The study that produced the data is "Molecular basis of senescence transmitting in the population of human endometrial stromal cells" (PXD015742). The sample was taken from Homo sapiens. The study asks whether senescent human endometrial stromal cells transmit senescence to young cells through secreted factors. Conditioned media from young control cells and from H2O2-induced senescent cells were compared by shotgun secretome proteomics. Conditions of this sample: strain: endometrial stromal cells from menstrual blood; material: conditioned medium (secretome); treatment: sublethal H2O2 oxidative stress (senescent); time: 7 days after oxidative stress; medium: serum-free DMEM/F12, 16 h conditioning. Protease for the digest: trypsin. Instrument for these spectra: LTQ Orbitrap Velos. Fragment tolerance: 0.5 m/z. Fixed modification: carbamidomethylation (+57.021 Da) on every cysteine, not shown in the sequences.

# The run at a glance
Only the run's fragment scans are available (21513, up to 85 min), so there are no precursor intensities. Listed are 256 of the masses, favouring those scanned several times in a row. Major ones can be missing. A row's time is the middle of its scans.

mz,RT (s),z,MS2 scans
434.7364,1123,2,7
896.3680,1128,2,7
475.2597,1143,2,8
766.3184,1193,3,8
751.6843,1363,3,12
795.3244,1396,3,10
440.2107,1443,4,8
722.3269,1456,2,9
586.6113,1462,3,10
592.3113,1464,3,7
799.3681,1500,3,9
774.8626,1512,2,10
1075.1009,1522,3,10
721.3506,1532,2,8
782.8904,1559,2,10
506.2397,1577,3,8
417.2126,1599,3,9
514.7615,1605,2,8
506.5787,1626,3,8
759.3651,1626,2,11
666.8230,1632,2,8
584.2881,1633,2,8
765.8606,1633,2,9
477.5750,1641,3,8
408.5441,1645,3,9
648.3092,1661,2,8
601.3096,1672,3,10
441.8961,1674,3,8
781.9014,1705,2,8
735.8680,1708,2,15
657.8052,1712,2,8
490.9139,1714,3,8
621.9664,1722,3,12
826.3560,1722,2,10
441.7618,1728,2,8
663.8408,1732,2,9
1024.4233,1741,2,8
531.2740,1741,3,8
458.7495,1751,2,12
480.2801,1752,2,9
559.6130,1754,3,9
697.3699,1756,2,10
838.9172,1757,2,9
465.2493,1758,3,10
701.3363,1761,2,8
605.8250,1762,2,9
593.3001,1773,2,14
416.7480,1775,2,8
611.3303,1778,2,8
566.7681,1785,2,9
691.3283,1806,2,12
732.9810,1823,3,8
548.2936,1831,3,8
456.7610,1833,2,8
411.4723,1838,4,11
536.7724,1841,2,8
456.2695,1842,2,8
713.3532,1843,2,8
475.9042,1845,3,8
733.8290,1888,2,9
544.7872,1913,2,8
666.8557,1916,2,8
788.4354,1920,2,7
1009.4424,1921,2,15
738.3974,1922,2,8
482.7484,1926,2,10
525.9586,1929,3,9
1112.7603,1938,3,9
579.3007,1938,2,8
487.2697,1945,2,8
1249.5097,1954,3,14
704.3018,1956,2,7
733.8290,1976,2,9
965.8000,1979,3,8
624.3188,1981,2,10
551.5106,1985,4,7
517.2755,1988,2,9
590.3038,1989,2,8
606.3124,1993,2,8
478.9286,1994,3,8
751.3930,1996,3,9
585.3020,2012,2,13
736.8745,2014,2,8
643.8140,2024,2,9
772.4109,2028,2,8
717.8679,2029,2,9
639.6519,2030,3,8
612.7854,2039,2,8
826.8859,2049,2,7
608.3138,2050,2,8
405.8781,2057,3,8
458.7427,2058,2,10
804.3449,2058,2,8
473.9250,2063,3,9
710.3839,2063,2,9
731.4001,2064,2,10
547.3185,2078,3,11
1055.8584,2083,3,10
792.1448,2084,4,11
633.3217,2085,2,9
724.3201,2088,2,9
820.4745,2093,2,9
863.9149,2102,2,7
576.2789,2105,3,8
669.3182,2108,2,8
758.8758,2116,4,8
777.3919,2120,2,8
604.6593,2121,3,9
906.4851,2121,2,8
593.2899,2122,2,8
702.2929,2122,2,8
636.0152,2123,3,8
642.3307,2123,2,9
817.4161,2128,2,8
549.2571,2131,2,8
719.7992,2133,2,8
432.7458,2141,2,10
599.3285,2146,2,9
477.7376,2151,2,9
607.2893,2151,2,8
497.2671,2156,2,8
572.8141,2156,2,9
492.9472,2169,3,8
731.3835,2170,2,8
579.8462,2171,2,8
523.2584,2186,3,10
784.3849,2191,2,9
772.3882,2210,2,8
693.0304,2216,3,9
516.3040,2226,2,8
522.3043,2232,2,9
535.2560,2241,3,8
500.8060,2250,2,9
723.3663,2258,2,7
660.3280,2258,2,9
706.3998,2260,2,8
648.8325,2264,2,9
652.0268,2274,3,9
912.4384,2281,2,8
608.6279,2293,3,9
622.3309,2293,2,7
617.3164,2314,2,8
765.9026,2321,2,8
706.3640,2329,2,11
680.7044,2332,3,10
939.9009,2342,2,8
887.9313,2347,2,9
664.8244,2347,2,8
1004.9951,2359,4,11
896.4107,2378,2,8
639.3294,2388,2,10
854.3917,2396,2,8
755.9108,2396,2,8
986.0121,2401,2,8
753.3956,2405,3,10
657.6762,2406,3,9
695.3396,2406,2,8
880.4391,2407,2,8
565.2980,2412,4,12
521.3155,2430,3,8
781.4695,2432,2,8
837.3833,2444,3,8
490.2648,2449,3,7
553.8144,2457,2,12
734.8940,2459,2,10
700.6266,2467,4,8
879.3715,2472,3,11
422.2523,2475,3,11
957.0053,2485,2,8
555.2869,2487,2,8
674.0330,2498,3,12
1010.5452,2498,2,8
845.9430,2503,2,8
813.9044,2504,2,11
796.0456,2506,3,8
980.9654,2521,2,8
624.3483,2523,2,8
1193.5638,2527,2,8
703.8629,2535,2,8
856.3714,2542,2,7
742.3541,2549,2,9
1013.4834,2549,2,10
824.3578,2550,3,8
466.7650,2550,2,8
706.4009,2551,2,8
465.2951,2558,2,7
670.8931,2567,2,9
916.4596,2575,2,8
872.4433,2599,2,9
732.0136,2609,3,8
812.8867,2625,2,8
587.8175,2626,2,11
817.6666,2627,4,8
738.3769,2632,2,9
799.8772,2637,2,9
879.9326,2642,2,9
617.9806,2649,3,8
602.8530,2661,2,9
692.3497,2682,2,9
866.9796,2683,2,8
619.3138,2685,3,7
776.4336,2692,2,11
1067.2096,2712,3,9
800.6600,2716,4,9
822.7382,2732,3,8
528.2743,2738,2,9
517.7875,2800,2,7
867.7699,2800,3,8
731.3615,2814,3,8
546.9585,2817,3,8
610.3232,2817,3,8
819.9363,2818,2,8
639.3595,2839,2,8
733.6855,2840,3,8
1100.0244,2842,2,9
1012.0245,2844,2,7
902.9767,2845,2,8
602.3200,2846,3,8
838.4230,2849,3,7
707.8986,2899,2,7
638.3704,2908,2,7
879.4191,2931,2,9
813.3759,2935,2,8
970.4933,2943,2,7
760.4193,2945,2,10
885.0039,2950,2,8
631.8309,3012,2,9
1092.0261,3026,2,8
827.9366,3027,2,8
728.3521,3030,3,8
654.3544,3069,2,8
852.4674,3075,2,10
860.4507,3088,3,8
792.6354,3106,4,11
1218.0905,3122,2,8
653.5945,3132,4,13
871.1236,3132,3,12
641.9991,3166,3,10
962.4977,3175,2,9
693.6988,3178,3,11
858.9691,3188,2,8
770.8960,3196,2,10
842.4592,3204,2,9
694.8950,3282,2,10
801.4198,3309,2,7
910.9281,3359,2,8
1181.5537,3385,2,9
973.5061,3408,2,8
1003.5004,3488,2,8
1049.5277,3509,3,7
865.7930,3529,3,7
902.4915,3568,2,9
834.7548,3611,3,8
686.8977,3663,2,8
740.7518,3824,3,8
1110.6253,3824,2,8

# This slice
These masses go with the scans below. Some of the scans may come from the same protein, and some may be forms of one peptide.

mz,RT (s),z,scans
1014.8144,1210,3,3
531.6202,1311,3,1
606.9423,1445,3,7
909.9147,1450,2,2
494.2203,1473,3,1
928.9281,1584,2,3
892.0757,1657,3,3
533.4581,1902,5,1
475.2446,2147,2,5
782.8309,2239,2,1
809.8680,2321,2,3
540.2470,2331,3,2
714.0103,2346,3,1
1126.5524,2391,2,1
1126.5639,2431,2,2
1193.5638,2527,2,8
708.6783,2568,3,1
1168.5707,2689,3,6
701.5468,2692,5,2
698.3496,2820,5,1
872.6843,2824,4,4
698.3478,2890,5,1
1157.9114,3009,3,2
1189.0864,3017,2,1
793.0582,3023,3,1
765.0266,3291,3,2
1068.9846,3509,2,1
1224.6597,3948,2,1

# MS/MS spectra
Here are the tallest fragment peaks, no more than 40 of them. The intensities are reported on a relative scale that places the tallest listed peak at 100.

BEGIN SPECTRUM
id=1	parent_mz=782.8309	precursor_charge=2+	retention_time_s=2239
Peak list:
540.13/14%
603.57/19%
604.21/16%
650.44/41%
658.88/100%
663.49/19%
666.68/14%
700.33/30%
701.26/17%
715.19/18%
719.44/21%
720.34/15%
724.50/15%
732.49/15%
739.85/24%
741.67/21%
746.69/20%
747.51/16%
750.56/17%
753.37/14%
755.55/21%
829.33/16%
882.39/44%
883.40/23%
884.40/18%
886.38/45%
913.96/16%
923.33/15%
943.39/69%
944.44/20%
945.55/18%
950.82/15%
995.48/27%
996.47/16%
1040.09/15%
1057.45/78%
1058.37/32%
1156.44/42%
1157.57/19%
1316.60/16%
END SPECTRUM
Fragment matches:
- 700.33: y5
- 829.33: y6
- 886.38: y7
- 943.39: y8
- 1057.45: y9
- 1156.44: y10
- 1316.60: y11
- 658.88: y11(2+)
- 732.49: y12(2+)
- 604.21: b5-18
- 701.26: y5 iso1
- 944.44: y8 iso1
- 1058.37: y9 iso1
- 1157.57: y10 iso1
What it could be:
#1 TFCVNGGECFM[Oxidation]VK 0.99

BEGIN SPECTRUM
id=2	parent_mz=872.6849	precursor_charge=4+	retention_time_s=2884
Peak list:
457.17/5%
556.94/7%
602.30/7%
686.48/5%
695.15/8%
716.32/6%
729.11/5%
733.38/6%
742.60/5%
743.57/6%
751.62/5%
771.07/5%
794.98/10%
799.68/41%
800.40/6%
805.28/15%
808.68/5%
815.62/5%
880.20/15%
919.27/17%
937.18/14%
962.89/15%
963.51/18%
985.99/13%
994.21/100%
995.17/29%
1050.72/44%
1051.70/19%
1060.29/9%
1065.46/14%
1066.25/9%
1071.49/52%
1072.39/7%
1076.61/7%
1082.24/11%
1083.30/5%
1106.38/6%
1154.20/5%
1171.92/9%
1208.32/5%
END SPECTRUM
Fragment matches:
- 880.20: y15(2+)
- 937.18: y16(2+)
- 994.21: y17(2+)
- 1050.72: y18(2+)
- 743.57: y19(3+)
- 1171.92: y20(2+)
- 805.28: y21(3+)
- 919.27: y25(3+)
- 962.89: y26(3+)
- 1071.49: y29(3+)
- 602.30: b5
- 733.38: b6
- 808.68: b15(2+)
- 799.68: b15-18(2+)
What it could be:
#1 YLPEVMGDGLANQINNPEVEVDITKPDM[Oxidation]TIR 0.90

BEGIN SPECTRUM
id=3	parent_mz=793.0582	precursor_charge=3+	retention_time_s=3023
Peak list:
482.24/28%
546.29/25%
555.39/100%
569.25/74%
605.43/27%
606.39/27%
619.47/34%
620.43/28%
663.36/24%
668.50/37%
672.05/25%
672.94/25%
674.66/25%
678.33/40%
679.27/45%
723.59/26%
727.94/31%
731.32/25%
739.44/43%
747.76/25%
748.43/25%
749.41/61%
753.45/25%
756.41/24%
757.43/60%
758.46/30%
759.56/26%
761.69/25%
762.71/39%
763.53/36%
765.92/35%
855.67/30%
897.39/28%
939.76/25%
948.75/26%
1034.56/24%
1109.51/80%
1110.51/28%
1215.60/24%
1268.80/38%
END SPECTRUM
Fragment matches:
- 482.24: y4
- 569.25: y5
- 668.50: y6
- 739.44: y7
- 897.39: y9
- 1109.51: y11
- 555.39: y11(2+)
- 1034.56: b9
- 1268.80: b11
- 855.67: b16(2+)
- 948.75: b18(2+)
- 546.29: y11-18(2+)
- 663.36: y13-18(2+)
- 939.76: b18-18(2+)
- 1110.51: y11 iso1
What it could be:
#1 KPSTFNLFVFSPDTGAVSGSYR 0.90

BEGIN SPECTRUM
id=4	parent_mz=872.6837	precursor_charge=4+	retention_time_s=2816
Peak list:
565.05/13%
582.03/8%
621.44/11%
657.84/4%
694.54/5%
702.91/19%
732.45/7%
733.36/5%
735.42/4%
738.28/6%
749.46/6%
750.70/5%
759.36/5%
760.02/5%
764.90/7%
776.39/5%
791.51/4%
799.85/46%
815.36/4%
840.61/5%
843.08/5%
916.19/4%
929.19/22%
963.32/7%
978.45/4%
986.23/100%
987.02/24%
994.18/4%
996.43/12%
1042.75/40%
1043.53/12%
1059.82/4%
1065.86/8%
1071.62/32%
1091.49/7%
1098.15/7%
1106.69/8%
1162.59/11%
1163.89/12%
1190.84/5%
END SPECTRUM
Fragment matches:
- 732.45: y6
- 929.19: y16(2+)
- 986.23: y17(2+)
- 1042.75: y18(2+)
- 1106.69: y19(2+)
- 1163.89: y20(2+)
- 799.85: y21(3+)
- 1071.62: y29(3+)
- 749.46: b6
- 978.45: b9
- 1162.59: b11
- 702.91: b13(2+)
What it could be:
#1 YLPEVM[Oxidation]GDGLANQINNPEVEVDITKPDMTIR 0.90

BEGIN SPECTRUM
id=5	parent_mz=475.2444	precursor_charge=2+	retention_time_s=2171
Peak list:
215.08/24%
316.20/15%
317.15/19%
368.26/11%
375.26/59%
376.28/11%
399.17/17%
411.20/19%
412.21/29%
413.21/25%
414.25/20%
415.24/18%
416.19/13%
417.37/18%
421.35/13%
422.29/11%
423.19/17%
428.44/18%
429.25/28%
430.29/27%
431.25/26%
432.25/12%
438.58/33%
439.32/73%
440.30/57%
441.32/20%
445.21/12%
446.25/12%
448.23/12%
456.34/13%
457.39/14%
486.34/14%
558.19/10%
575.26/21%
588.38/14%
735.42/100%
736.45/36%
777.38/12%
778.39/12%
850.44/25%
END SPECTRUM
Fragment matches:
- 375.26: y3
- 588.38: y5
- 735.42: y6
- 368.26: y6(2+)
- 850.44: y7
- 215.08: b2
- 575.26: b5
- 558.19: b5-17
- 448.23: a4
- 376.28: y3 iso1
- 736.45: y6 iso1
What it could be:
#1 VDFNVPMK 0.80

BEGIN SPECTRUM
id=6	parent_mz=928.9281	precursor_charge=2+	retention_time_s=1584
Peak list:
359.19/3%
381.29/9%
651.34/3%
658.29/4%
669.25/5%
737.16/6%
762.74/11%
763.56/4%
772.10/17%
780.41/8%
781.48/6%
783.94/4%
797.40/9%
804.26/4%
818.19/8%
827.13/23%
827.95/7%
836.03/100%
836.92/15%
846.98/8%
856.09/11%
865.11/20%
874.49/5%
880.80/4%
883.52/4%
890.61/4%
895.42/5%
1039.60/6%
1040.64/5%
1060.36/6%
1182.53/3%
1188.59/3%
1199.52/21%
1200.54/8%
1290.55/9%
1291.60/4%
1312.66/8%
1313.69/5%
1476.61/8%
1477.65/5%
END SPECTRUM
Fragment matches:
- 381.29: y3
- 669.25: y5
- 797.40: y6
- 1039.60: y8
- 1199.52: y9
- 1312.66: y10
- 737.16: y11(2+)
- 836.03: y13(2+)
- 658.29: b6
- 818.19: b7
- 1060.36: b9
- 1188.59: b10
- 1476.61: b12
- 856.09: b14(2+)
- 651.34: y5-18
- 780.41: y6-17
- 1182.53: y9-17
- 827.13: y13-18(2+)
- 1200.54: y9 iso1
- 1313.69: y10 iso1
- 1477.65: b12 iso1
What it could be:
#1 GEPTCLCIEQCKPHK 0.99

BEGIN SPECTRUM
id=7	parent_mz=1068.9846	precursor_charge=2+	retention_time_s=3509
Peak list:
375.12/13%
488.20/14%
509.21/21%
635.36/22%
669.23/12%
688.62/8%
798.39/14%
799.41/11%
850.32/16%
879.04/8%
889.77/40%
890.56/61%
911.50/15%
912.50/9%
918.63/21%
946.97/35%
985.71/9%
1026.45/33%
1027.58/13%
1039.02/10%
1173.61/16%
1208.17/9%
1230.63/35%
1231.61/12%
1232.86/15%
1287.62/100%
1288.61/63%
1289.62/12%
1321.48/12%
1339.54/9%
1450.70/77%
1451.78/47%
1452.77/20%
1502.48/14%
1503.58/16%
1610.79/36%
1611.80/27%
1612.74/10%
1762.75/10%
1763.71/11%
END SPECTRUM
Fragment matches:
- 375.12: y3
- 488.20: y4
- 635.36: y5
- 798.39: y6
- 911.50: y7
- 1026.45: y8
- 1173.61: y9
- 1230.63: y10
- 1287.62: y11
- 1450.70: y12
- 1610.79: y13
- 889.77: y15(2+)
- 918.63: y16(2+)
- 946.97: y17(2+)
- 850.32: b8
- 1339.54: b13
- 1502.48: b14
- 1762.75: b16
- 509.21: b6-18
- 669.23: b7-18
- 1321.48: b13-18
- 912.50: y7 iso1
- 1027.58: y8 iso1
- 1231.61: y10 iso1
- 1288.61: y11 iso1
- 1451.78: y12 iso1
- 1503.58: b14 iso1
- 1611.80: y13 iso1
- 1763.71: b16 iso1
What it could be:
#1 EDGGPACYGGFDLYFILDK 0.99

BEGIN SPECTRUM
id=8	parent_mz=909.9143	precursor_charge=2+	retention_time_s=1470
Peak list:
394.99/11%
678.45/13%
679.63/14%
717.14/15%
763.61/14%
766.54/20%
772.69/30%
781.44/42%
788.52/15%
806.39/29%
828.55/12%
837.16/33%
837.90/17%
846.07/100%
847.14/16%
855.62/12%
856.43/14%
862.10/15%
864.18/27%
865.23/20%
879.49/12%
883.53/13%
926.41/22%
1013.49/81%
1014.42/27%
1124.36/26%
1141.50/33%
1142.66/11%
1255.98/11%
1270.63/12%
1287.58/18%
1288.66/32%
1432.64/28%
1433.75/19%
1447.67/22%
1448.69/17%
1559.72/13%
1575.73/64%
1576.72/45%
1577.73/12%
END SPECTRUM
Fragment matches:
- 766.54: y6
- 926.41: y7
- 1013.49: y8
- 1141.50: y9
- 1288.66: y10
- 1432.64: y12
- 717.14: y12(2+)
- 781.44: y13(2+)
- 846.07: y14(2+)
- 678.45: b6
- 806.39: b7
- 1287.58: b11
- 1447.67: b12
- 1575.73: b13
- 788.52: b13(2+) or b7-18
- 837.16: b14(2+) or y14-18(2+)
- 1270.63: y10-18 or b11-17
- 1014.42: y8 iso1
- 1142.66: y9 iso1
- 1433.75: y12 iso1
- 1448.69: b12 iso1
- 1576.72: b13 iso1
What it could be:
#1 KEEGSFQSCSFCKPK 0.99

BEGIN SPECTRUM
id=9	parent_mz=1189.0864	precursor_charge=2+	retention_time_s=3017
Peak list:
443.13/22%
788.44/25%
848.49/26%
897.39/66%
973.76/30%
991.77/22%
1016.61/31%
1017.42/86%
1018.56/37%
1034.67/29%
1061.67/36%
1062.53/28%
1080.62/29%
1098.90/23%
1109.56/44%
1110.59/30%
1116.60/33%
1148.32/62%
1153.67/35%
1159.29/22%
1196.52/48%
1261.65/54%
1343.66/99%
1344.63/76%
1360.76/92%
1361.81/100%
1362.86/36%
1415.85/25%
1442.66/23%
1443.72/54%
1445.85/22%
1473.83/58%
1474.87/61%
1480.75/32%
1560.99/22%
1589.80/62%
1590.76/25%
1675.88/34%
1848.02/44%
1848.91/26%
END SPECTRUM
Same neutral mass as scan 3, at another charge and at about the same time. The peaks in common include that scan's b9, y9 and y11.
Fragment matches:
- 897.39: y9
- 1109.56: y11
- 1196.52: y12
- 1343.66: y13
- 1442.66: y14
- 1589.80: y15
- 788.44: b7
- 1034.67: b9
- 1480.75: b13
- 1016.61: b9-18
- 1153.67: a10
- 1110.59: y11 iso1
- 1344.63: y13 iso1
- 1590.76: y15 iso1
What it could be:
#1 KPSTFNLFVFSPDTGAVSGSYR 0.90

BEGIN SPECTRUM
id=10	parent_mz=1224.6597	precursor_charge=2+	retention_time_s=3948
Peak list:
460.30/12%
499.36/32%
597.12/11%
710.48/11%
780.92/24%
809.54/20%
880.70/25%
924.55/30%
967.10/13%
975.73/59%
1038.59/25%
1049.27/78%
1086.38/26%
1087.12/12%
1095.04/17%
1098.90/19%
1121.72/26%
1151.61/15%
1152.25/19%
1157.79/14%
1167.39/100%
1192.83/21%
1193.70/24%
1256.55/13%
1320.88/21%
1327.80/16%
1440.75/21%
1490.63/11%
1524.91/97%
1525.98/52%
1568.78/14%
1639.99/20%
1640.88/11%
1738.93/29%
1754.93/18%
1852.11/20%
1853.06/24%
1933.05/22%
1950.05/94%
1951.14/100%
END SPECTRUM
Fragment matches:
- 460.30: y4
- 710.48: y6
- 880.70: y8
- 1121.72: y10
- 1192.83: y11
- 597.12: y11(2+)
- 1320.88: y12
- 1524.91: y14
- 1639.99: y15
- 1950.05: y18
- 975.73: y18(2+)
- 1049.27: y19(2+)
- 1098.90: y20(2+)
- 1167.39: y21(2+)
- 499.36: b4
- 809.54: b7
- 924.55: b8
- 1256.55: b11
- 1327.80: b12
- 1440.75: b13
- 1568.78: b14
- 1738.93: b16
- 1852.11: b17
- 1038.59: b19(2+)
- 1095.04: b20(2+)
- 1151.61: b21(2+)
- 1933.05: y18-17
- 1525.98: y14 iso1
- 1640.88: y15 iso1
- 1951.14: y18 iso1
What it could be:
#1 DHVFPVNDGFQALQGIIHSILK 0.99

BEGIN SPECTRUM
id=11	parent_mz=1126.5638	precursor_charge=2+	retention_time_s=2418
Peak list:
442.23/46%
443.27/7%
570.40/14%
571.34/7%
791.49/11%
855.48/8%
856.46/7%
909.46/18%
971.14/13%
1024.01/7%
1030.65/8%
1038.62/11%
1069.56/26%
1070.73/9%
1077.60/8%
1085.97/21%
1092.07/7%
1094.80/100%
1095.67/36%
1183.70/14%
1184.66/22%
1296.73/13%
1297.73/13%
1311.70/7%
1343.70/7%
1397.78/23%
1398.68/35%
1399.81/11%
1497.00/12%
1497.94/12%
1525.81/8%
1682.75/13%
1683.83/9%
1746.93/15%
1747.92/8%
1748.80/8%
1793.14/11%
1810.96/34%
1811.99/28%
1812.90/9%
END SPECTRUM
Fragment matches:
- 442.23: y4
- 570.40: y5
- 909.46: y8
- 1296.73: y11
- 1397.78: y12
- 1497.00: y13
- 855.48: b7
- 1343.70: b11
- 1682.75: b14
- 1810.96: b15
- 1069.56: y9 or b9
- 1183.70: b10 or y10
- 443.27: y4 iso1
- 571.34: y5 iso1
- 1497.94: y13 iso1
- 1683.83: b14 iso1
- 1811.99: b15 iso1
What it could be:
#1 KFTTMM[Oxidation]VTLNCPELQPPTK 0.50
#2 KFTTM[Oxidation]MVTLNCPELQPPTK 0.40
Same sequence; the site is what is uncertain.

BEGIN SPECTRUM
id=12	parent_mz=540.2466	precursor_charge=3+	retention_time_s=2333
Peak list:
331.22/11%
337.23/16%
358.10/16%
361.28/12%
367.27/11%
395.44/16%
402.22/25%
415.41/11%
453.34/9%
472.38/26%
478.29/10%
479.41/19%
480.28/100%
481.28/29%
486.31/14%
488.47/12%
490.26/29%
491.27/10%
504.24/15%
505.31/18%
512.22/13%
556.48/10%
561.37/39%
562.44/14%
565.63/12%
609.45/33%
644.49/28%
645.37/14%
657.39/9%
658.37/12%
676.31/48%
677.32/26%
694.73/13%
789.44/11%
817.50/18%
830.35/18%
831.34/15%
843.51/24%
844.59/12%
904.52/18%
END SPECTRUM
Fragment matches:
- 361.28: y2
- 490.26: y3
- 561.37: y4
- 676.31: y5
- 789.44: y6
- 395.44: y6(2+)
- 904.52: y7
- 488.47: y8(2+)
- 609.45: y10(2+)
- 331.22: b3
- 402.22: b4
- 358.10: b7(2+)
- 830.35: b8
- 472.38: b9(2+)
- 658.37: y5-18
- 556.48: b11-18(2+)
- 491.27: y3 iso1
- 562.44: y4 iso1
- 677.32: y5 iso1
What it could be:
#1 GCLANQADLDAEWR 0.99

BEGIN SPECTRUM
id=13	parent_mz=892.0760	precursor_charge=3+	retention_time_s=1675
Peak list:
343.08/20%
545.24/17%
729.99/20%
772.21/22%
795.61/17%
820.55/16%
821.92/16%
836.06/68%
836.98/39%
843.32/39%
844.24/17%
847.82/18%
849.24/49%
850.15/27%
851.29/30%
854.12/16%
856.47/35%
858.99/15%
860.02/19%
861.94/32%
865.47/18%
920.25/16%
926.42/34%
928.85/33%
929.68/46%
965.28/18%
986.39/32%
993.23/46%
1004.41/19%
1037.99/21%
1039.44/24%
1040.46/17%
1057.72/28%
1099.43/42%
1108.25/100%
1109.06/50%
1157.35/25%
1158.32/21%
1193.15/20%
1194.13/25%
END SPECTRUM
Fragment matches:
- 926.42: y7
- 1039.44: y8
- 836.06: y13(2+)
- 928.85: y15(2+)
- 993.23: y16(2+)
- 1057.72: y17(2+)
- 1108.25: y18(2+)
- 772.21: y19(3+)
- 1193.15: y20(2+)
- 849.24: y21(3+)
- 1004.41: b9
- 343.08: b3-18
- 986.39: b9-18
- 1040.46: y8 iso1
What it could be:
#1 ECAVTEKGEPTCLCIEQCKPHK 0.90

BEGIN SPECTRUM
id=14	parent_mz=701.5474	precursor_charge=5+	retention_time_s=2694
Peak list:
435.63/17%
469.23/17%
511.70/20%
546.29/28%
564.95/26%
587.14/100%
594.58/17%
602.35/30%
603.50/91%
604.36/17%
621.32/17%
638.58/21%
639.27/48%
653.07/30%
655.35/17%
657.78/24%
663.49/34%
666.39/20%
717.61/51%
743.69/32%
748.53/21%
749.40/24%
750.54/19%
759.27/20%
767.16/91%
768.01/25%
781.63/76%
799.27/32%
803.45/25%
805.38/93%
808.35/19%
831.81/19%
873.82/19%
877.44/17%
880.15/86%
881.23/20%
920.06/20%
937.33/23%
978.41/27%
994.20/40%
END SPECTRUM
Relative to scan 2, the neutral mass is about 15.99 Da heavier. Recurring here: scan 2's b5, y15(2+), y16(2+), y17(2+), y19(3+) and y21(3+). Shifted by that mass: scan 2's b6 to 749.40.
Fragment matches:
- 748.53: y6
- 603.50: y10(2+)
- 653.07: y11(2+)
- 717.61: y12(2+)
- 767.16: y13(2+)
- 880.15: y15(2+)
- 587.14: y15(3+)
- 937.33: y16(2+)
- 994.20: y17(2+)
- 743.69: y19(3+)
- 781.63: y20(3+)
- 805.38: y21(3+)
- 602.35: b5
- 749.40: b6
- 978.41: b9
- 873.82: b16(2+)
What it could be:
#1 YLPEVM[Oxidation]GDGLANQINNPEVEVDITKPDM[Oxidation]TIR 0.99

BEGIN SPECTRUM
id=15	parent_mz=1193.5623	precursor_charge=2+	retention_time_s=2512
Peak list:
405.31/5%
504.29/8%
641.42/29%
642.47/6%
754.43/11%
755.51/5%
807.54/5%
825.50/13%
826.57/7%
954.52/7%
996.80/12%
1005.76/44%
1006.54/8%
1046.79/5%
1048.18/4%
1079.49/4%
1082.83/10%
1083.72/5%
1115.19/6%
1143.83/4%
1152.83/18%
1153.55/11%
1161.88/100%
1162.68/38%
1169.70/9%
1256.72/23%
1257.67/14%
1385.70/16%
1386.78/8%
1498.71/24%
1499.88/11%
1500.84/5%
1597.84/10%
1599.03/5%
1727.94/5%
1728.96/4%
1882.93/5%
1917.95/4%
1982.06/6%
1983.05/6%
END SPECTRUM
Fragment matches:
- 405.31: y3
- 504.29: y4
- 641.42: y5
- 754.43: y6
- 825.50: y7
- 954.52: y8
- 1169.70: y10
- 1256.72: y11
- 1385.70: y12
- 1498.71: y13
- 1597.84: y14
- 1005.76: y18(2+)
- 1882.93: b18
- 1982.06: b19
- 807.54: y7-18
- 996.80: y18-18(2+)
- 1727.94: b17-18
- 642.47: y5 iso1
- 755.51: y6 iso1
- 826.57: y7 iso1
- 1257.67: y11 iso1
- 1386.78: y12 iso1
- 1499.88: y13 iso1
- 1599.03: y14 iso1
- 1728.96: b17-18 iso1
- 1983.05: b19 iso1
What it could be:
#1 GTAM[Oxidation]PGEEVLESSQEALHVTER 0.99

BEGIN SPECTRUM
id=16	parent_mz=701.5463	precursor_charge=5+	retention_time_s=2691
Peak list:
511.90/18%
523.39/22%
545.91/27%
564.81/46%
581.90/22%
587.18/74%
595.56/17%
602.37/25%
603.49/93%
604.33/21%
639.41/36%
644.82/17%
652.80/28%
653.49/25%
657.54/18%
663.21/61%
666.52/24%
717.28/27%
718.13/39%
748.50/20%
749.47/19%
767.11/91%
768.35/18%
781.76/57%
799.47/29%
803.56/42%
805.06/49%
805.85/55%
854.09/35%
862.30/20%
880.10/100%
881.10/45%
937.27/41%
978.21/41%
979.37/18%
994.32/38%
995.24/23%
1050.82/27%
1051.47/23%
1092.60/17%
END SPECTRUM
The same precursor as scan 14 and at about the same time. Shared peaks include that scan's y6, y10(2+), y13(2+), y15(2+), y15(3+), y16(2+), y17(2+) and y20(3+).
Fragment matches:
- 748.50: y6
- 545.91: y9(2+)
- 603.49: y10(2+)
- 767.11: y13(2+)
- 880.10: y15(2+)
- 587.18: y15(3+)
- 937.27: y16(2+)
- 994.32: y17(2+)
- 663.21: y17(3+)
- 1050.82: y18(2+)
- 781.76: y20(3+)
- 602.37: b5
What it could be:
#1 YLPEVM[Oxidation]GDGLANQINNPEVEVDITKPDM[Oxidation]TIR 0.99

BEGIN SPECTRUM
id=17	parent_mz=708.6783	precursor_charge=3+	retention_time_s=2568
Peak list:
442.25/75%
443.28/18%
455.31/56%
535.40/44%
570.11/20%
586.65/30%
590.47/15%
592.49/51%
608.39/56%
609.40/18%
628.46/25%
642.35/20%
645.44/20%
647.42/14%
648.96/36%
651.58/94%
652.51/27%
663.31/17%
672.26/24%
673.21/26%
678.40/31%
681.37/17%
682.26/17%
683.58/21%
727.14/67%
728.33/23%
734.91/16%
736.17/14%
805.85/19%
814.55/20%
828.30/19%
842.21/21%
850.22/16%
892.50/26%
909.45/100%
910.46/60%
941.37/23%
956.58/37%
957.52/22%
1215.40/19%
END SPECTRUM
Fragment matches:
- 442.25: y4
- 570.11: y5
- 683.58: y6
- 909.45: y8
- 455.31: y8(2+)
- 535.40: y9(2+)
- 592.49: y10(2+)
- 648.96: y11(2+)
- 814.55: y14(2+)
- 727.14: b6
- 828.30: b7
- 941.37: b8
- 1215.40: b10
- 608.39: b10(2+)
- 842.21: b14(2+)
- 892.50: y8-17
- 443.28: y4 iso1
- 728.33: b6 iso1
- 910.46: y8 iso1
What it could be:
#1 FTTM[Oxidation]MVTLNCPELQPPTK 0.75
#2 FTTMM[Oxidation]VTLNCPELQPPTK 0.25
Same sequence; the site is what is uncertain.

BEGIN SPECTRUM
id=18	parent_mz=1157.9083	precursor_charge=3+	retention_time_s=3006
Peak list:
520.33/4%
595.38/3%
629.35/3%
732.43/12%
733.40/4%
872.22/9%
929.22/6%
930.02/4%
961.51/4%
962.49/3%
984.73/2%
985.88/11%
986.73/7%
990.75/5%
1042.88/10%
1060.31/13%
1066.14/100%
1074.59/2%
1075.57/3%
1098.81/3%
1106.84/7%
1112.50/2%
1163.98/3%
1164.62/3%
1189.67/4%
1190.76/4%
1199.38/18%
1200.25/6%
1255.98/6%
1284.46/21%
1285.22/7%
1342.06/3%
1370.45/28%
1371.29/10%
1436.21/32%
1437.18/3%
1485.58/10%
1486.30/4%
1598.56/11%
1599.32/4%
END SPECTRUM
Relative to scan 4, the neutral mass is about 16.00 Da lighter. Recurring here: that scan's y6, y16(2+), y17(2+), y18(2+), y19(2+) and y20(2+). Moved by the same mass, divided by the ion's charge: scan 4's y29(3+) to 1066.14.
Fragment matches:
- 520.33: y4
- 732.43: y6
- 961.51: y8
- 1074.59: y9
- 1189.67: y10
- 595.38: y10(2+)
- 872.22: y15(2+)
- 929.22: y16(2+)
- 985.88: y17(2+)
- 1042.88: y18(2+)
- 1106.84: y19(2+)
- 1163.98: y20(2+)
- 1199.38: y21(2+)
- 1284.46: y23(2+)
- 1342.06: y24(2+)
- 1370.45: y25(2+)
- 1485.58: y27(2+)
- 990.75: y27(3+)
- 1598.56: y29(2+)
- 1066.14: y29(3+)
- 1075.57: b10
- 1060.31: y29-18(3+) or y29-17(3+)
- 1190.76: y10 iso1
What it could be:
#1 YLPEVMGDGLANQINNPEVEVDITKPDMTIR 0.99

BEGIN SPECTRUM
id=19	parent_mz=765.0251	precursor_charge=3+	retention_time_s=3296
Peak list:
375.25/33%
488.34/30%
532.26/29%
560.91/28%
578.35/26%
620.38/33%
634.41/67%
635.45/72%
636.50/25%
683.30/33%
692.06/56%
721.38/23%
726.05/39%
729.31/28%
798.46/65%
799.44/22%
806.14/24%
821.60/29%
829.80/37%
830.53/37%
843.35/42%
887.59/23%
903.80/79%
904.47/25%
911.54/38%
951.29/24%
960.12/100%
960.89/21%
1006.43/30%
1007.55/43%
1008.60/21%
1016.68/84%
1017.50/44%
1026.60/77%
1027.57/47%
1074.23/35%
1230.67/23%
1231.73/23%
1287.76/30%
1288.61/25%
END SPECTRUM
Against scan 7, this peptide measures about 156.10 Da heavier. Recurring here: that scan's y3, y4, y5, y6, y7, y8, y10 and y11. Moved by the same mass: that scan's b8 to 1006.43 (b9 here).
Fragment matches:
- 375.25: y3
- 488.34: y4
- 635.45: y5
- 798.46: y6
- 911.54: y7
- 1026.60: y8
- 1230.67: y10
- 1287.76: y11
- 726.05: y12(2+)
- 806.14: y13(2+)
- 683.30: b7
- 843.35: b8
- 1006.43: b9
- 532.26: b10(2+)
- 560.91: b11(2+)
- 634.41: b12(2+)
- 692.06: b13(2+)
- 829.80: b15(2+)
- 903.80: b16(2+)
- 960.12: b17(2+)
- 1016.68: b18(2+)
- 1074.23: b19(2+)
- 636.50: y5 iso1
- 799.44: y6 iso1
- 1027.57: y8 iso1
- 1288.61: y11 iso1
What it could be:
#1 REDGGPACYGGFDLYFILDK 0.99

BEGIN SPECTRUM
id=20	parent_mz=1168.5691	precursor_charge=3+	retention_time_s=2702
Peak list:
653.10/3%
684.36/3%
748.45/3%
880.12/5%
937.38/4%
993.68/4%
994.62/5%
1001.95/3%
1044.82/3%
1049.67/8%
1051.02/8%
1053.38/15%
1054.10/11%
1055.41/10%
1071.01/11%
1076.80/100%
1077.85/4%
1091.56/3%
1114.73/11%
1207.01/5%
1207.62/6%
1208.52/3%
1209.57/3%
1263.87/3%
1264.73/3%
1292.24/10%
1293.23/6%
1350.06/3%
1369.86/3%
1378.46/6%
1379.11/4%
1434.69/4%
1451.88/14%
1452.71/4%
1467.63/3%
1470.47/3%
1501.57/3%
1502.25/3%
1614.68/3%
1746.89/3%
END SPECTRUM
The same neutral mass as scan 14, at another charge and at about the same time. Shared peaks include scan 14's y6, y11(2+) and y15(2+).
Fragment matches:
- 748.45: y6
- 653.10: y11(2+)
- 880.12: y15(2+)
- 1114.73: y19(2+)
- 1207.01: y21(2+)
- 1263.87: y22(2+)
- 1292.24: y23(2+)
- 1451.88: y26(2+)
- 1501.57: y27(2+)
- 1076.80: y29(3+)
- 1071.01: y29-17(3+) or y29-18(3+)
What it could be:
#1 YLPEVM[Oxidation]GDGLANQINNPEVEVDITKPDM[Oxidation]TIR 0.90

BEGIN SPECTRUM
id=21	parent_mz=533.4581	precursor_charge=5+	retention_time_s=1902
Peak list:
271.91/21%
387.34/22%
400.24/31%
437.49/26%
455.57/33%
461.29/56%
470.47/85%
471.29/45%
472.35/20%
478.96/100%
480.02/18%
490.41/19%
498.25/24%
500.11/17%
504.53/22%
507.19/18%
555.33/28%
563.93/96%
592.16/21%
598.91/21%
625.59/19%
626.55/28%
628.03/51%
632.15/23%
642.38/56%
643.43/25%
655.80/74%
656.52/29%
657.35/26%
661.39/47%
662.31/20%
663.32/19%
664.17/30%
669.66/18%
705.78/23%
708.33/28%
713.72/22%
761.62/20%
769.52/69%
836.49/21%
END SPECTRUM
Fragment matches:
- 400.24: y3
- 563.93: y11(2+)
- 628.03: y12(2+)
- 387.34: b3
- 655.80: b12(2+)
- 705.78: b13(2+)
- 769.52: b14(2+)
- 632.15: b18(3+)
- 708.33: b20(3+)
What it could be:
#1 RDDDGALHAACQVQPSATLDAAQPR 0.99

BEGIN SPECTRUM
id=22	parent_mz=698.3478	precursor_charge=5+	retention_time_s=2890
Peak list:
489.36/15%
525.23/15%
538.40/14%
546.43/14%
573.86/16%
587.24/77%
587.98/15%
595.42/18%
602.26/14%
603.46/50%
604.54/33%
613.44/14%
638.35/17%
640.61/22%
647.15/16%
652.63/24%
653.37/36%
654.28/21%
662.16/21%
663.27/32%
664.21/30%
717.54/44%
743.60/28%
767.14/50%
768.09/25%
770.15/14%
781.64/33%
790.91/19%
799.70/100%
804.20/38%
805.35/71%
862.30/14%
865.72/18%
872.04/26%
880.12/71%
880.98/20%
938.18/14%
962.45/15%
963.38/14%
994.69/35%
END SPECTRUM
The same neutral mass as scan 2, at another charge and at about the same time. Shared peaks include scan 2's b5, y15(2+), y19(3+) and y21(3+).
Fragment matches:
- 489.36: y8(2+)
- 603.46: y10(2+)
- 717.54: y12(2+)
- 767.14: y13(2+)
- 880.12: y15(2+)
- 587.24: y15(3+)
- 663.27: y17(3+)
- 743.60: y19(3+)
- 781.64: y20(3+)
- 805.35: y21(3+)
- 602.26: b5
- 962.45: b9
- 865.72: b16(2+)
What it could be:
#1 YLPEVMGDGLANQINNPEVEVDITKPDM[Oxidation]TIR 0.90

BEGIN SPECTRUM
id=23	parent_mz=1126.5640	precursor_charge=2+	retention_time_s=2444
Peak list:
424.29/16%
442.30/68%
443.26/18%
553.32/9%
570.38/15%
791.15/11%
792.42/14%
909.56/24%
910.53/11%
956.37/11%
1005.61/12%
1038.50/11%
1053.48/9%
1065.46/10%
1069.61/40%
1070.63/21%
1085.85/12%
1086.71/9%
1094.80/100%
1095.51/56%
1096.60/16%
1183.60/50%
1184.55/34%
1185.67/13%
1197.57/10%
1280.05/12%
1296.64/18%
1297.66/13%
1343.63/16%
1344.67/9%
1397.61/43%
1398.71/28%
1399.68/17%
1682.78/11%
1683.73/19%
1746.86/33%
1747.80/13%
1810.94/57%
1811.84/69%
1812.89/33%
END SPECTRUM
Fragment matches:
- 442.30: y4
- 570.38: y5
- 909.56: y8
- 1069.61: y9
- 1183.60: y10
- 1296.64: y11
- 1397.61: y12
- 956.37: b8
- 1343.63: b11
- 1682.78: b14
- 1810.94: b15
- 424.29: y4-18
- 553.32: y5-17
- 1053.48: b18(2+) or y18-18(2+)
- 443.26: y4 iso1
- 910.53: y8 iso1
- 1070.63: y9 iso1
- 1184.55: y10 iso1
- 1297.66: y11 iso1
- 1344.67: b11 iso1
- 1398.71: y12 iso1
- 1811.84: b15 iso1
What it could be:
#1 KFTTMM[Oxidation]VTLNCPELQPPTK 0.55
#2 KFTTM[Oxidation]MVTLNCPELQPPTK 0.35
Same sequence; the site is what is uncertain.

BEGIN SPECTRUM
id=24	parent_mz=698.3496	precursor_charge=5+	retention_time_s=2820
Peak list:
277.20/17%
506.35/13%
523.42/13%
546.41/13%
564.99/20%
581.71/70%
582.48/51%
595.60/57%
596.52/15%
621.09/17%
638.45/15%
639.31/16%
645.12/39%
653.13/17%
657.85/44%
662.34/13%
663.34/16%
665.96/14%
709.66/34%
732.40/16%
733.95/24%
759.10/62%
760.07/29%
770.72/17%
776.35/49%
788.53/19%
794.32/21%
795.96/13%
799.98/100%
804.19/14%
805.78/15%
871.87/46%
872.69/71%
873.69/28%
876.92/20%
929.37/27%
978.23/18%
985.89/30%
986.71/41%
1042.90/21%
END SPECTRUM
Same neutral mass as scan 4, at another charge and at about the same time. Shared peaks include that scan's y6, y16(2+), y17(2+), y18(2+) and y21(3+).
Fragment matches:
- 732.40: y6
- 595.60: y10(2+)
- 645.12: y11(2+)
- 709.66: y12(2+)
- 759.10: y13(2+)
- 871.87: y15(2+)
- 929.37: y16(2+)
- 985.89: y17(2+)
- 657.85: y17(3+)
- 1042.90: y18(2+)
- 776.35: y20(3+)
- 799.98: y21(3+)
- 277.20: b2
- 546.41: b10(2+)
- 986.71: b18(2+)
- 581.71: y15(3+) or b11(2+)
What it could be:
#1 YLPEVM[Oxidation]GDGLANQINNPEVEVDITKPDMTIR 0.90

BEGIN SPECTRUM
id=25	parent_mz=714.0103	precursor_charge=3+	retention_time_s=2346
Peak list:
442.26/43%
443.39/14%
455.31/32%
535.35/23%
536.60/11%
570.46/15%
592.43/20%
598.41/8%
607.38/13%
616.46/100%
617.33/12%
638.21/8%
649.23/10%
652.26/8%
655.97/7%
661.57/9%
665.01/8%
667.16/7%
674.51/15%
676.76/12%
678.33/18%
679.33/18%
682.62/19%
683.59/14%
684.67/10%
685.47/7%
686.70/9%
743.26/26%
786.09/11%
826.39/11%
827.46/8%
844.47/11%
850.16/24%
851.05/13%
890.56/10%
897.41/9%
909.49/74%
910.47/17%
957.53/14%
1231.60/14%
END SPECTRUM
Fragment matches:
- 442.26: y4
- 570.46: y5
- 909.49: y8
- 455.31: y8(2+)
- 535.35: y9(2+)
- 592.43: y10(2+)
- 649.23: y11(2+)
- 743.26: b6
- 844.47: b7
- 957.53: b8
- 1231.60: b10
- 616.46: b10(2+)
- 665.01: b11(2+)
- 786.09: b13(2+)
- 850.16: b14(2+)
- 826.39: b7-18
- 607.38: b10-18(2+)
- 655.97: b11-18(2+)
- 443.39: y4 iso1
- 827.46: b7-18 iso1
- 910.47: y8 iso1
What it could be:
#1 FTTM[Oxidation]M[Oxidation]VTLNCPELQPPTK 0.90

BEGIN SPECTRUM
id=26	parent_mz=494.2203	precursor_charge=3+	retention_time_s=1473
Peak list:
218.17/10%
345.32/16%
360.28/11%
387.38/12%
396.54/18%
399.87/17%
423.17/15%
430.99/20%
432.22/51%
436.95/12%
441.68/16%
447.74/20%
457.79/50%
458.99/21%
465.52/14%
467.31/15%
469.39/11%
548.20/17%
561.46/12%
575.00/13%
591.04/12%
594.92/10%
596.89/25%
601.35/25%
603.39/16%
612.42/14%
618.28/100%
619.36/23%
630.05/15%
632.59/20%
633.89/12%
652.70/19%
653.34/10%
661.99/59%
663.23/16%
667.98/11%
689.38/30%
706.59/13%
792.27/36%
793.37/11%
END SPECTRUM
Fragment matches:
- 218.17: y2
- 360.28: y4
- 618.28: y6
- 689.38: y7
- 345.32: y7(2+)
- 548.20: y10(2+)
- 612.42: y11(2+)
- 661.99: y12(2+)
- 792.27: b7
- 396.54: b7(2+)
- 432.22: b8(2+)
- 561.46: b10(2+)
- 596.89: b11(2+)
- 632.59: b12(2+)
- 667.98: b13(2+)
- 619.36: y6 iso1
- 793.37: b7 iso1
What it could be:
#1 SAVEEM[Oxidation]EAEEAAAK 0.99

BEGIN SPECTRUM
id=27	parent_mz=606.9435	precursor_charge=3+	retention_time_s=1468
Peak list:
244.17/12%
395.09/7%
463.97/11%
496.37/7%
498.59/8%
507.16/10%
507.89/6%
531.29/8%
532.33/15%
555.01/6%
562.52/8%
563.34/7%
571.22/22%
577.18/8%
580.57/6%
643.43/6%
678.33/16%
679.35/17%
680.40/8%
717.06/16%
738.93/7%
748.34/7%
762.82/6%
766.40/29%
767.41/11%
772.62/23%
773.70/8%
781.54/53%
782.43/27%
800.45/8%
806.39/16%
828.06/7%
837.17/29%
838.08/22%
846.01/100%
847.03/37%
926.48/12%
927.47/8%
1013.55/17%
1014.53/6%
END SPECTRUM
Same neutral mass as scan 8, in a different charge state and at about the same time. The peaks in common include that scan's b6, b7, y6, y7, y8, y12(2+), y13(2+) and y14(2+).
Fragment matches:
- 244.17: y2
- 532.33: y4
- 679.35: y5
- 766.40: y6
- 926.48: y7
- 463.97: y7(2+)
- 1013.55: y8
- 507.16: y8(2+)
- 717.06: y12(2+)
- 781.54: y13(2+)
- 846.01: y14(2+)
- 531.29: b5
- 678.33: b6
- 806.39: b7
- 748.34: y6-18
- 828.06: b14-18(2+)
- 571.22: y9(2+) or b10(2+)
- 837.17: b14(2+) or y14-18(2+)
- 680.40: y5 iso1
- 767.41: y6 iso1
- 927.47: y7 iso1
- 1014.53: y8 iso1
What it could be:
#1 KEEGSFQSCSFCKPK 0.99

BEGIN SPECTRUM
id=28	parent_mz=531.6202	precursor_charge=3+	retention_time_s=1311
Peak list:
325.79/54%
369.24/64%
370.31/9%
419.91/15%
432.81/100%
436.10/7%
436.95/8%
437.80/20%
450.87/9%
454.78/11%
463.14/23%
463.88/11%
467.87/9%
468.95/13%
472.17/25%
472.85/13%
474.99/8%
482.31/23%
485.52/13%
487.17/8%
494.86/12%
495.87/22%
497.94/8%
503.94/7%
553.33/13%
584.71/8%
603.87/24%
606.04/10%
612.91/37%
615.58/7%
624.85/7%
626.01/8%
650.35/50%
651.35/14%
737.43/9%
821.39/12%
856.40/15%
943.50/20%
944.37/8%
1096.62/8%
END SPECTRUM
Fragment matches:
- 369.24: y3
- 482.31: y4
- 553.33: y5
- 650.35: y6
- 325.79: y6(2+)
- 737.43: y7
- 856.40: b9
- 943.50: b10
- 472.17: b10(2+)
- 612.91: b13(2+)
- 467.87: y9-18(2+)
- 419.91: b9-18(2+)
- 603.87: b13-18(2+)
- 370.31: y3 iso1
- 651.35: y6 iso1
- 944.37: b10 iso1
What it could be:
#1 KPESAAGSQSPALPPR 0.90

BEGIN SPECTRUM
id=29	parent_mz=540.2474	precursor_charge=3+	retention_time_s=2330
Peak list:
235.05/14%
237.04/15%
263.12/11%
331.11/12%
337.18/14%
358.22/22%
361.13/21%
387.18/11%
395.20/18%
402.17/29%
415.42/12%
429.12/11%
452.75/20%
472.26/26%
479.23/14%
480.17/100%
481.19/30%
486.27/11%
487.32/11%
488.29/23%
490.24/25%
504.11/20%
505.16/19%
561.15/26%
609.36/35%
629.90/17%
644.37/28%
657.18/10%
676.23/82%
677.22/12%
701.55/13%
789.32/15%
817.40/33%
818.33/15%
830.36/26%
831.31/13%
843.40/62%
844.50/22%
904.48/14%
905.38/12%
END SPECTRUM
The same precursor as scan 12 and at about the same time. Recurring here: scan 12's y3, y4, y5, y6, y6(2+), y7, y8(2+) and y10(2+).
Fragment matches:
- 361.13: y2
- 490.24: y3
- 561.15: y4
- 676.23: y5
- 789.32: y6
- 395.20: y6(2+)
- 904.48: y7
- 452.75: y7(2+)
- 488.29: y8(2+)
- 609.36: y10(2+)
- 701.55: y12(2+)
- 331.11: b3
- 402.17: b4
- 358.22: b7(2+)
- 830.36: b8
- 629.90: b12(2+)
- 472.26: b9(2+) or y3-18
- 677.22: y5 iso1
- 831.31: b8 iso1
What it could be:
#1 GCLANQADLDAEWR 0.99

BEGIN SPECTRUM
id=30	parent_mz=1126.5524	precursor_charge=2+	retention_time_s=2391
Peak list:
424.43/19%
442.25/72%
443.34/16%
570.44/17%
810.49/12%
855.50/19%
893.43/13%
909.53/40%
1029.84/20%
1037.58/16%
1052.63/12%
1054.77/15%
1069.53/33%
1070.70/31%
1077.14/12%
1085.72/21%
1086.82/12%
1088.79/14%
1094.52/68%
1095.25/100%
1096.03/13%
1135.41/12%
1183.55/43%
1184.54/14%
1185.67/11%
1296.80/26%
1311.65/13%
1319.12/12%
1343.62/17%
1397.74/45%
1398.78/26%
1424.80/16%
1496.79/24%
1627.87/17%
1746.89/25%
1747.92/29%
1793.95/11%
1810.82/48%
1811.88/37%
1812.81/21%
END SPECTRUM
Compared with scan 25, this peptide measures about 112.08 Da heavier. The peaks in common include that scan's y4, y5 and y8. Moved by the same mass: that scan's b6 to 855.50 (b7 here), b10 to 1343.62 (b11 here).
Fragment matches:
- 442.25: y4
- 570.44: y5
- 909.53: y8
- 1069.53: y9
- 1183.55: y10
- 1296.80: y11
- 1397.74: y12
- 1496.79: y13
- 1627.87: y14
- 855.50: b7
- 1343.62: b11
- 1810.82: b15
- 443.34: y4 iso1
- 1184.54: y10 iso1
- 1398.78: y12 iso1
- 1811.88: b15 iso1
What it could be:
#1 KFTTM[Oxidation]MVTLNCPELQPPTK 0.80
#2 KFTTMM[Oxidation]VTLNCPELQPPTK 0.10
Same sequence; the site is what is uncertain.

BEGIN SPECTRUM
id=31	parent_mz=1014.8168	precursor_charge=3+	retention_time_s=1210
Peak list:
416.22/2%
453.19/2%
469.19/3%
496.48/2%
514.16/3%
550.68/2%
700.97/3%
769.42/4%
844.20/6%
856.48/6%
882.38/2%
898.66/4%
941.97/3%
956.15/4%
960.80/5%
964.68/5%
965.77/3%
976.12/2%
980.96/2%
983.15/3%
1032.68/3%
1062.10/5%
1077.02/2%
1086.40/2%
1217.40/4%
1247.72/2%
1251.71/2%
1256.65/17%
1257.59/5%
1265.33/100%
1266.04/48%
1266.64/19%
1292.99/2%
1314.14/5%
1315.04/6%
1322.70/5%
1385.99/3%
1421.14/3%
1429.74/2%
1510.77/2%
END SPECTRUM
Fragment matches:
- 416.22: y4
- 769.42: y7
- 856.48: y8
- 1429.74: y13
- 898.66: y16(2+)
- 1062.10: y19(2+)
- 1265.33: y23(2+)
- 1385.99: y26(2+)
- 514.16: b6
- 1247.72: b13
- 1314.14: b25(2+)
What it could be:
#1 GSQGAIPPPDKAQHNDSEQTQSPQQPGSR 0.90

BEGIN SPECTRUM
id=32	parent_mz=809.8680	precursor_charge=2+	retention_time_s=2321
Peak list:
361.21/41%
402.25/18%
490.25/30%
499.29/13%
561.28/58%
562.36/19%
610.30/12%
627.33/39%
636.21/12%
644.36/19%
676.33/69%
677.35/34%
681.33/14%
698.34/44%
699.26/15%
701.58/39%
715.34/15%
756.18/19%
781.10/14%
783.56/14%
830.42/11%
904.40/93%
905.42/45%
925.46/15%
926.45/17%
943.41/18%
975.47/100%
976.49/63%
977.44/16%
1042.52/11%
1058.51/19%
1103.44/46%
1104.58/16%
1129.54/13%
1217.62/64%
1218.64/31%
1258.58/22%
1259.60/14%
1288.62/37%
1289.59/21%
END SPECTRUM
Same neutral mass as scan 29, at another charge and at about the same time. Shared peaks include that scan's b4, b8, y2, y3, y4, y5, y7 and y12(2+).
Fragment matches:
- 361.21: y2
- 490.25: y3
- 561.28: y4
- 676.33: y5
- 904.40: y7
- 975.47: y8
- 1103.44: y9
- 1217.62: y10
- 1288.62: y11
- 701.58: y12(2+)
- 402.25: b4
- 644.36: b6
- 715.34: b7
- 830.42: b8
- 943.41: b9
- 1058.51: b10
- 1129.54: b11
- 1258.58: b12
- 499.29: b5-17
- 627.33: b6-17
- 698.34: b7-17
- 925.46: b9-18
- 926.45: b9-17
- 562.36: y4 iso1
- 677.35: y5 iso1
- 699.26: b7-17 iso1
- 905.42: y7 iso1
- 976.49: y8 iso1
- 1104.58: y9 iso1
- 1218.64: y10 iso1
- 1259.60: b12 iso1
- 1289.59: y11 iso1
What it could be:
#1 GCLANQADLDAEWR 0.99

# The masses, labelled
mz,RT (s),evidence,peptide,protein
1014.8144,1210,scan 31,GSQGAIPPPDKAQHNDSEQTQSPQQPGSR,GREM1
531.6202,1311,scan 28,KPESAAGSQSPALPPR,NRG1
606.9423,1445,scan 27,KEEGSFQSCSFCKPK,GREM1
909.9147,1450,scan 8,KEEGSFQSCSFCKPK,GREM1
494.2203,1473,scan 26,SAVEEM[Oxidation]EAEEAAAK,DKK3
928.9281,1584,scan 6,GEPTCLCIEQCKPHK,FSTL1
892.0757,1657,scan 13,ECAVTEKGEPTCLCIEQCKPHK,FSTL1
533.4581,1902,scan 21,RDDDGALHAACQVQPSATLDAAQPR,SOD3
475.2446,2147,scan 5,VDFNVPMK (uncertain),"PGK1 (or a close relative), if the peptide is right"
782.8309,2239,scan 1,TFCVNGGECFM[Oxidation]VK,NRG1
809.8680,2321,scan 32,GCLANQADLDAEWR,GPC1
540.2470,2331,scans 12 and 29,GCLANQADLDAEWR,GPC1
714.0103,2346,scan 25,FTTM[Oxidation]M[Oxidation]VTLNCPELQPPTK,GREM1
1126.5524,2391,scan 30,KFTTM[Oxidation]MVTLNCPELQPPTK (site uncertain),GREM1
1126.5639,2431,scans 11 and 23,KFTTMM[Oxidation]VTLNCPELQPPTK (site uncertain),GREM1
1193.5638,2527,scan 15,GTAM[Oxidation]PGEEVLESSQEALHVTER,GREM1
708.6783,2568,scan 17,FTTM[Oxidation]MVTLNCPELQPPTK (site uncertain),GREM1
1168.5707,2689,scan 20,YLPEVM[Oxidation]GDGLANQINNPEVEVDITKPDM[Oxidation]TIR,GPC1
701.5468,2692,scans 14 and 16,YLPEVM[Oxidation]GDGLANQINNPEVEVDITKPDM[Oxidation]TIR,GPC1
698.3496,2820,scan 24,YLPEVM[Oxidation]GDGLANQINNPEVEVDITKPDMTIR,GPC1
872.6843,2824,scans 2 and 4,YLPEVM[Oxidation]GDGLANQINNPEVEVDITKPDMTIR,GPC1
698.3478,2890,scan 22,YLPEVMGDGLANQINNPEVEVDITKPDM[Oxidation]TIR,GPC1
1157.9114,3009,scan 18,YLPEVMGDGLANQINNPEVEVDITKPDMTIR,GPC1
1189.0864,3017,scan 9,KPSTFNLFVFSPDTGAVSGSYR,IDUA
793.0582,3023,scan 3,KPSTFNLFVFSPDTGAVSGSYR,IDUA
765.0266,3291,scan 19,REDGGPACYGGFDLYFILDK,ANTXR1
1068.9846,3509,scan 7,EDGGPACYGGFDLYFILDK,ANTXR1
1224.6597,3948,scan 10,DHVFPVNDGFQALQGIIHSILK,ANTXR1

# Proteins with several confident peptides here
- Scans 1 and 28: 2 peptides of Pro-neuregulin-1, membrane-bound isoform (NRG1, Q02297). These scans cover residues 23-38 and 188-200 of its 640 residues.
- Scans 2, 4, 12, 14, 16, 18, 20, 22, 24, 29 and 32: 2 peptides of Glypican-1 (GPC1, P35052). These scans cover residues 278-291 and 424-454 of its 558 residues.
- Scans 6 and 13: 2 peptides of Follistatin-related protein 1 (FSTL1, Q12841). These scans cover residues 41-62 of its 308 residues.
- Scans 7, 10 and 19: 3 peptides of Anthrax toxin receptor 1 (ANTXR1, Q9H6X2). These scans cover residues 32-51 and 196-217 of its 564 residues.
- Scans 8, 11, 15, 17, 23, 25, 27, 30 and 31: 5 peptides of Gremlin-1 (GREM1, O60565). These scans cover residues 28-56, 65-86 and 133-166 of its 184 residues.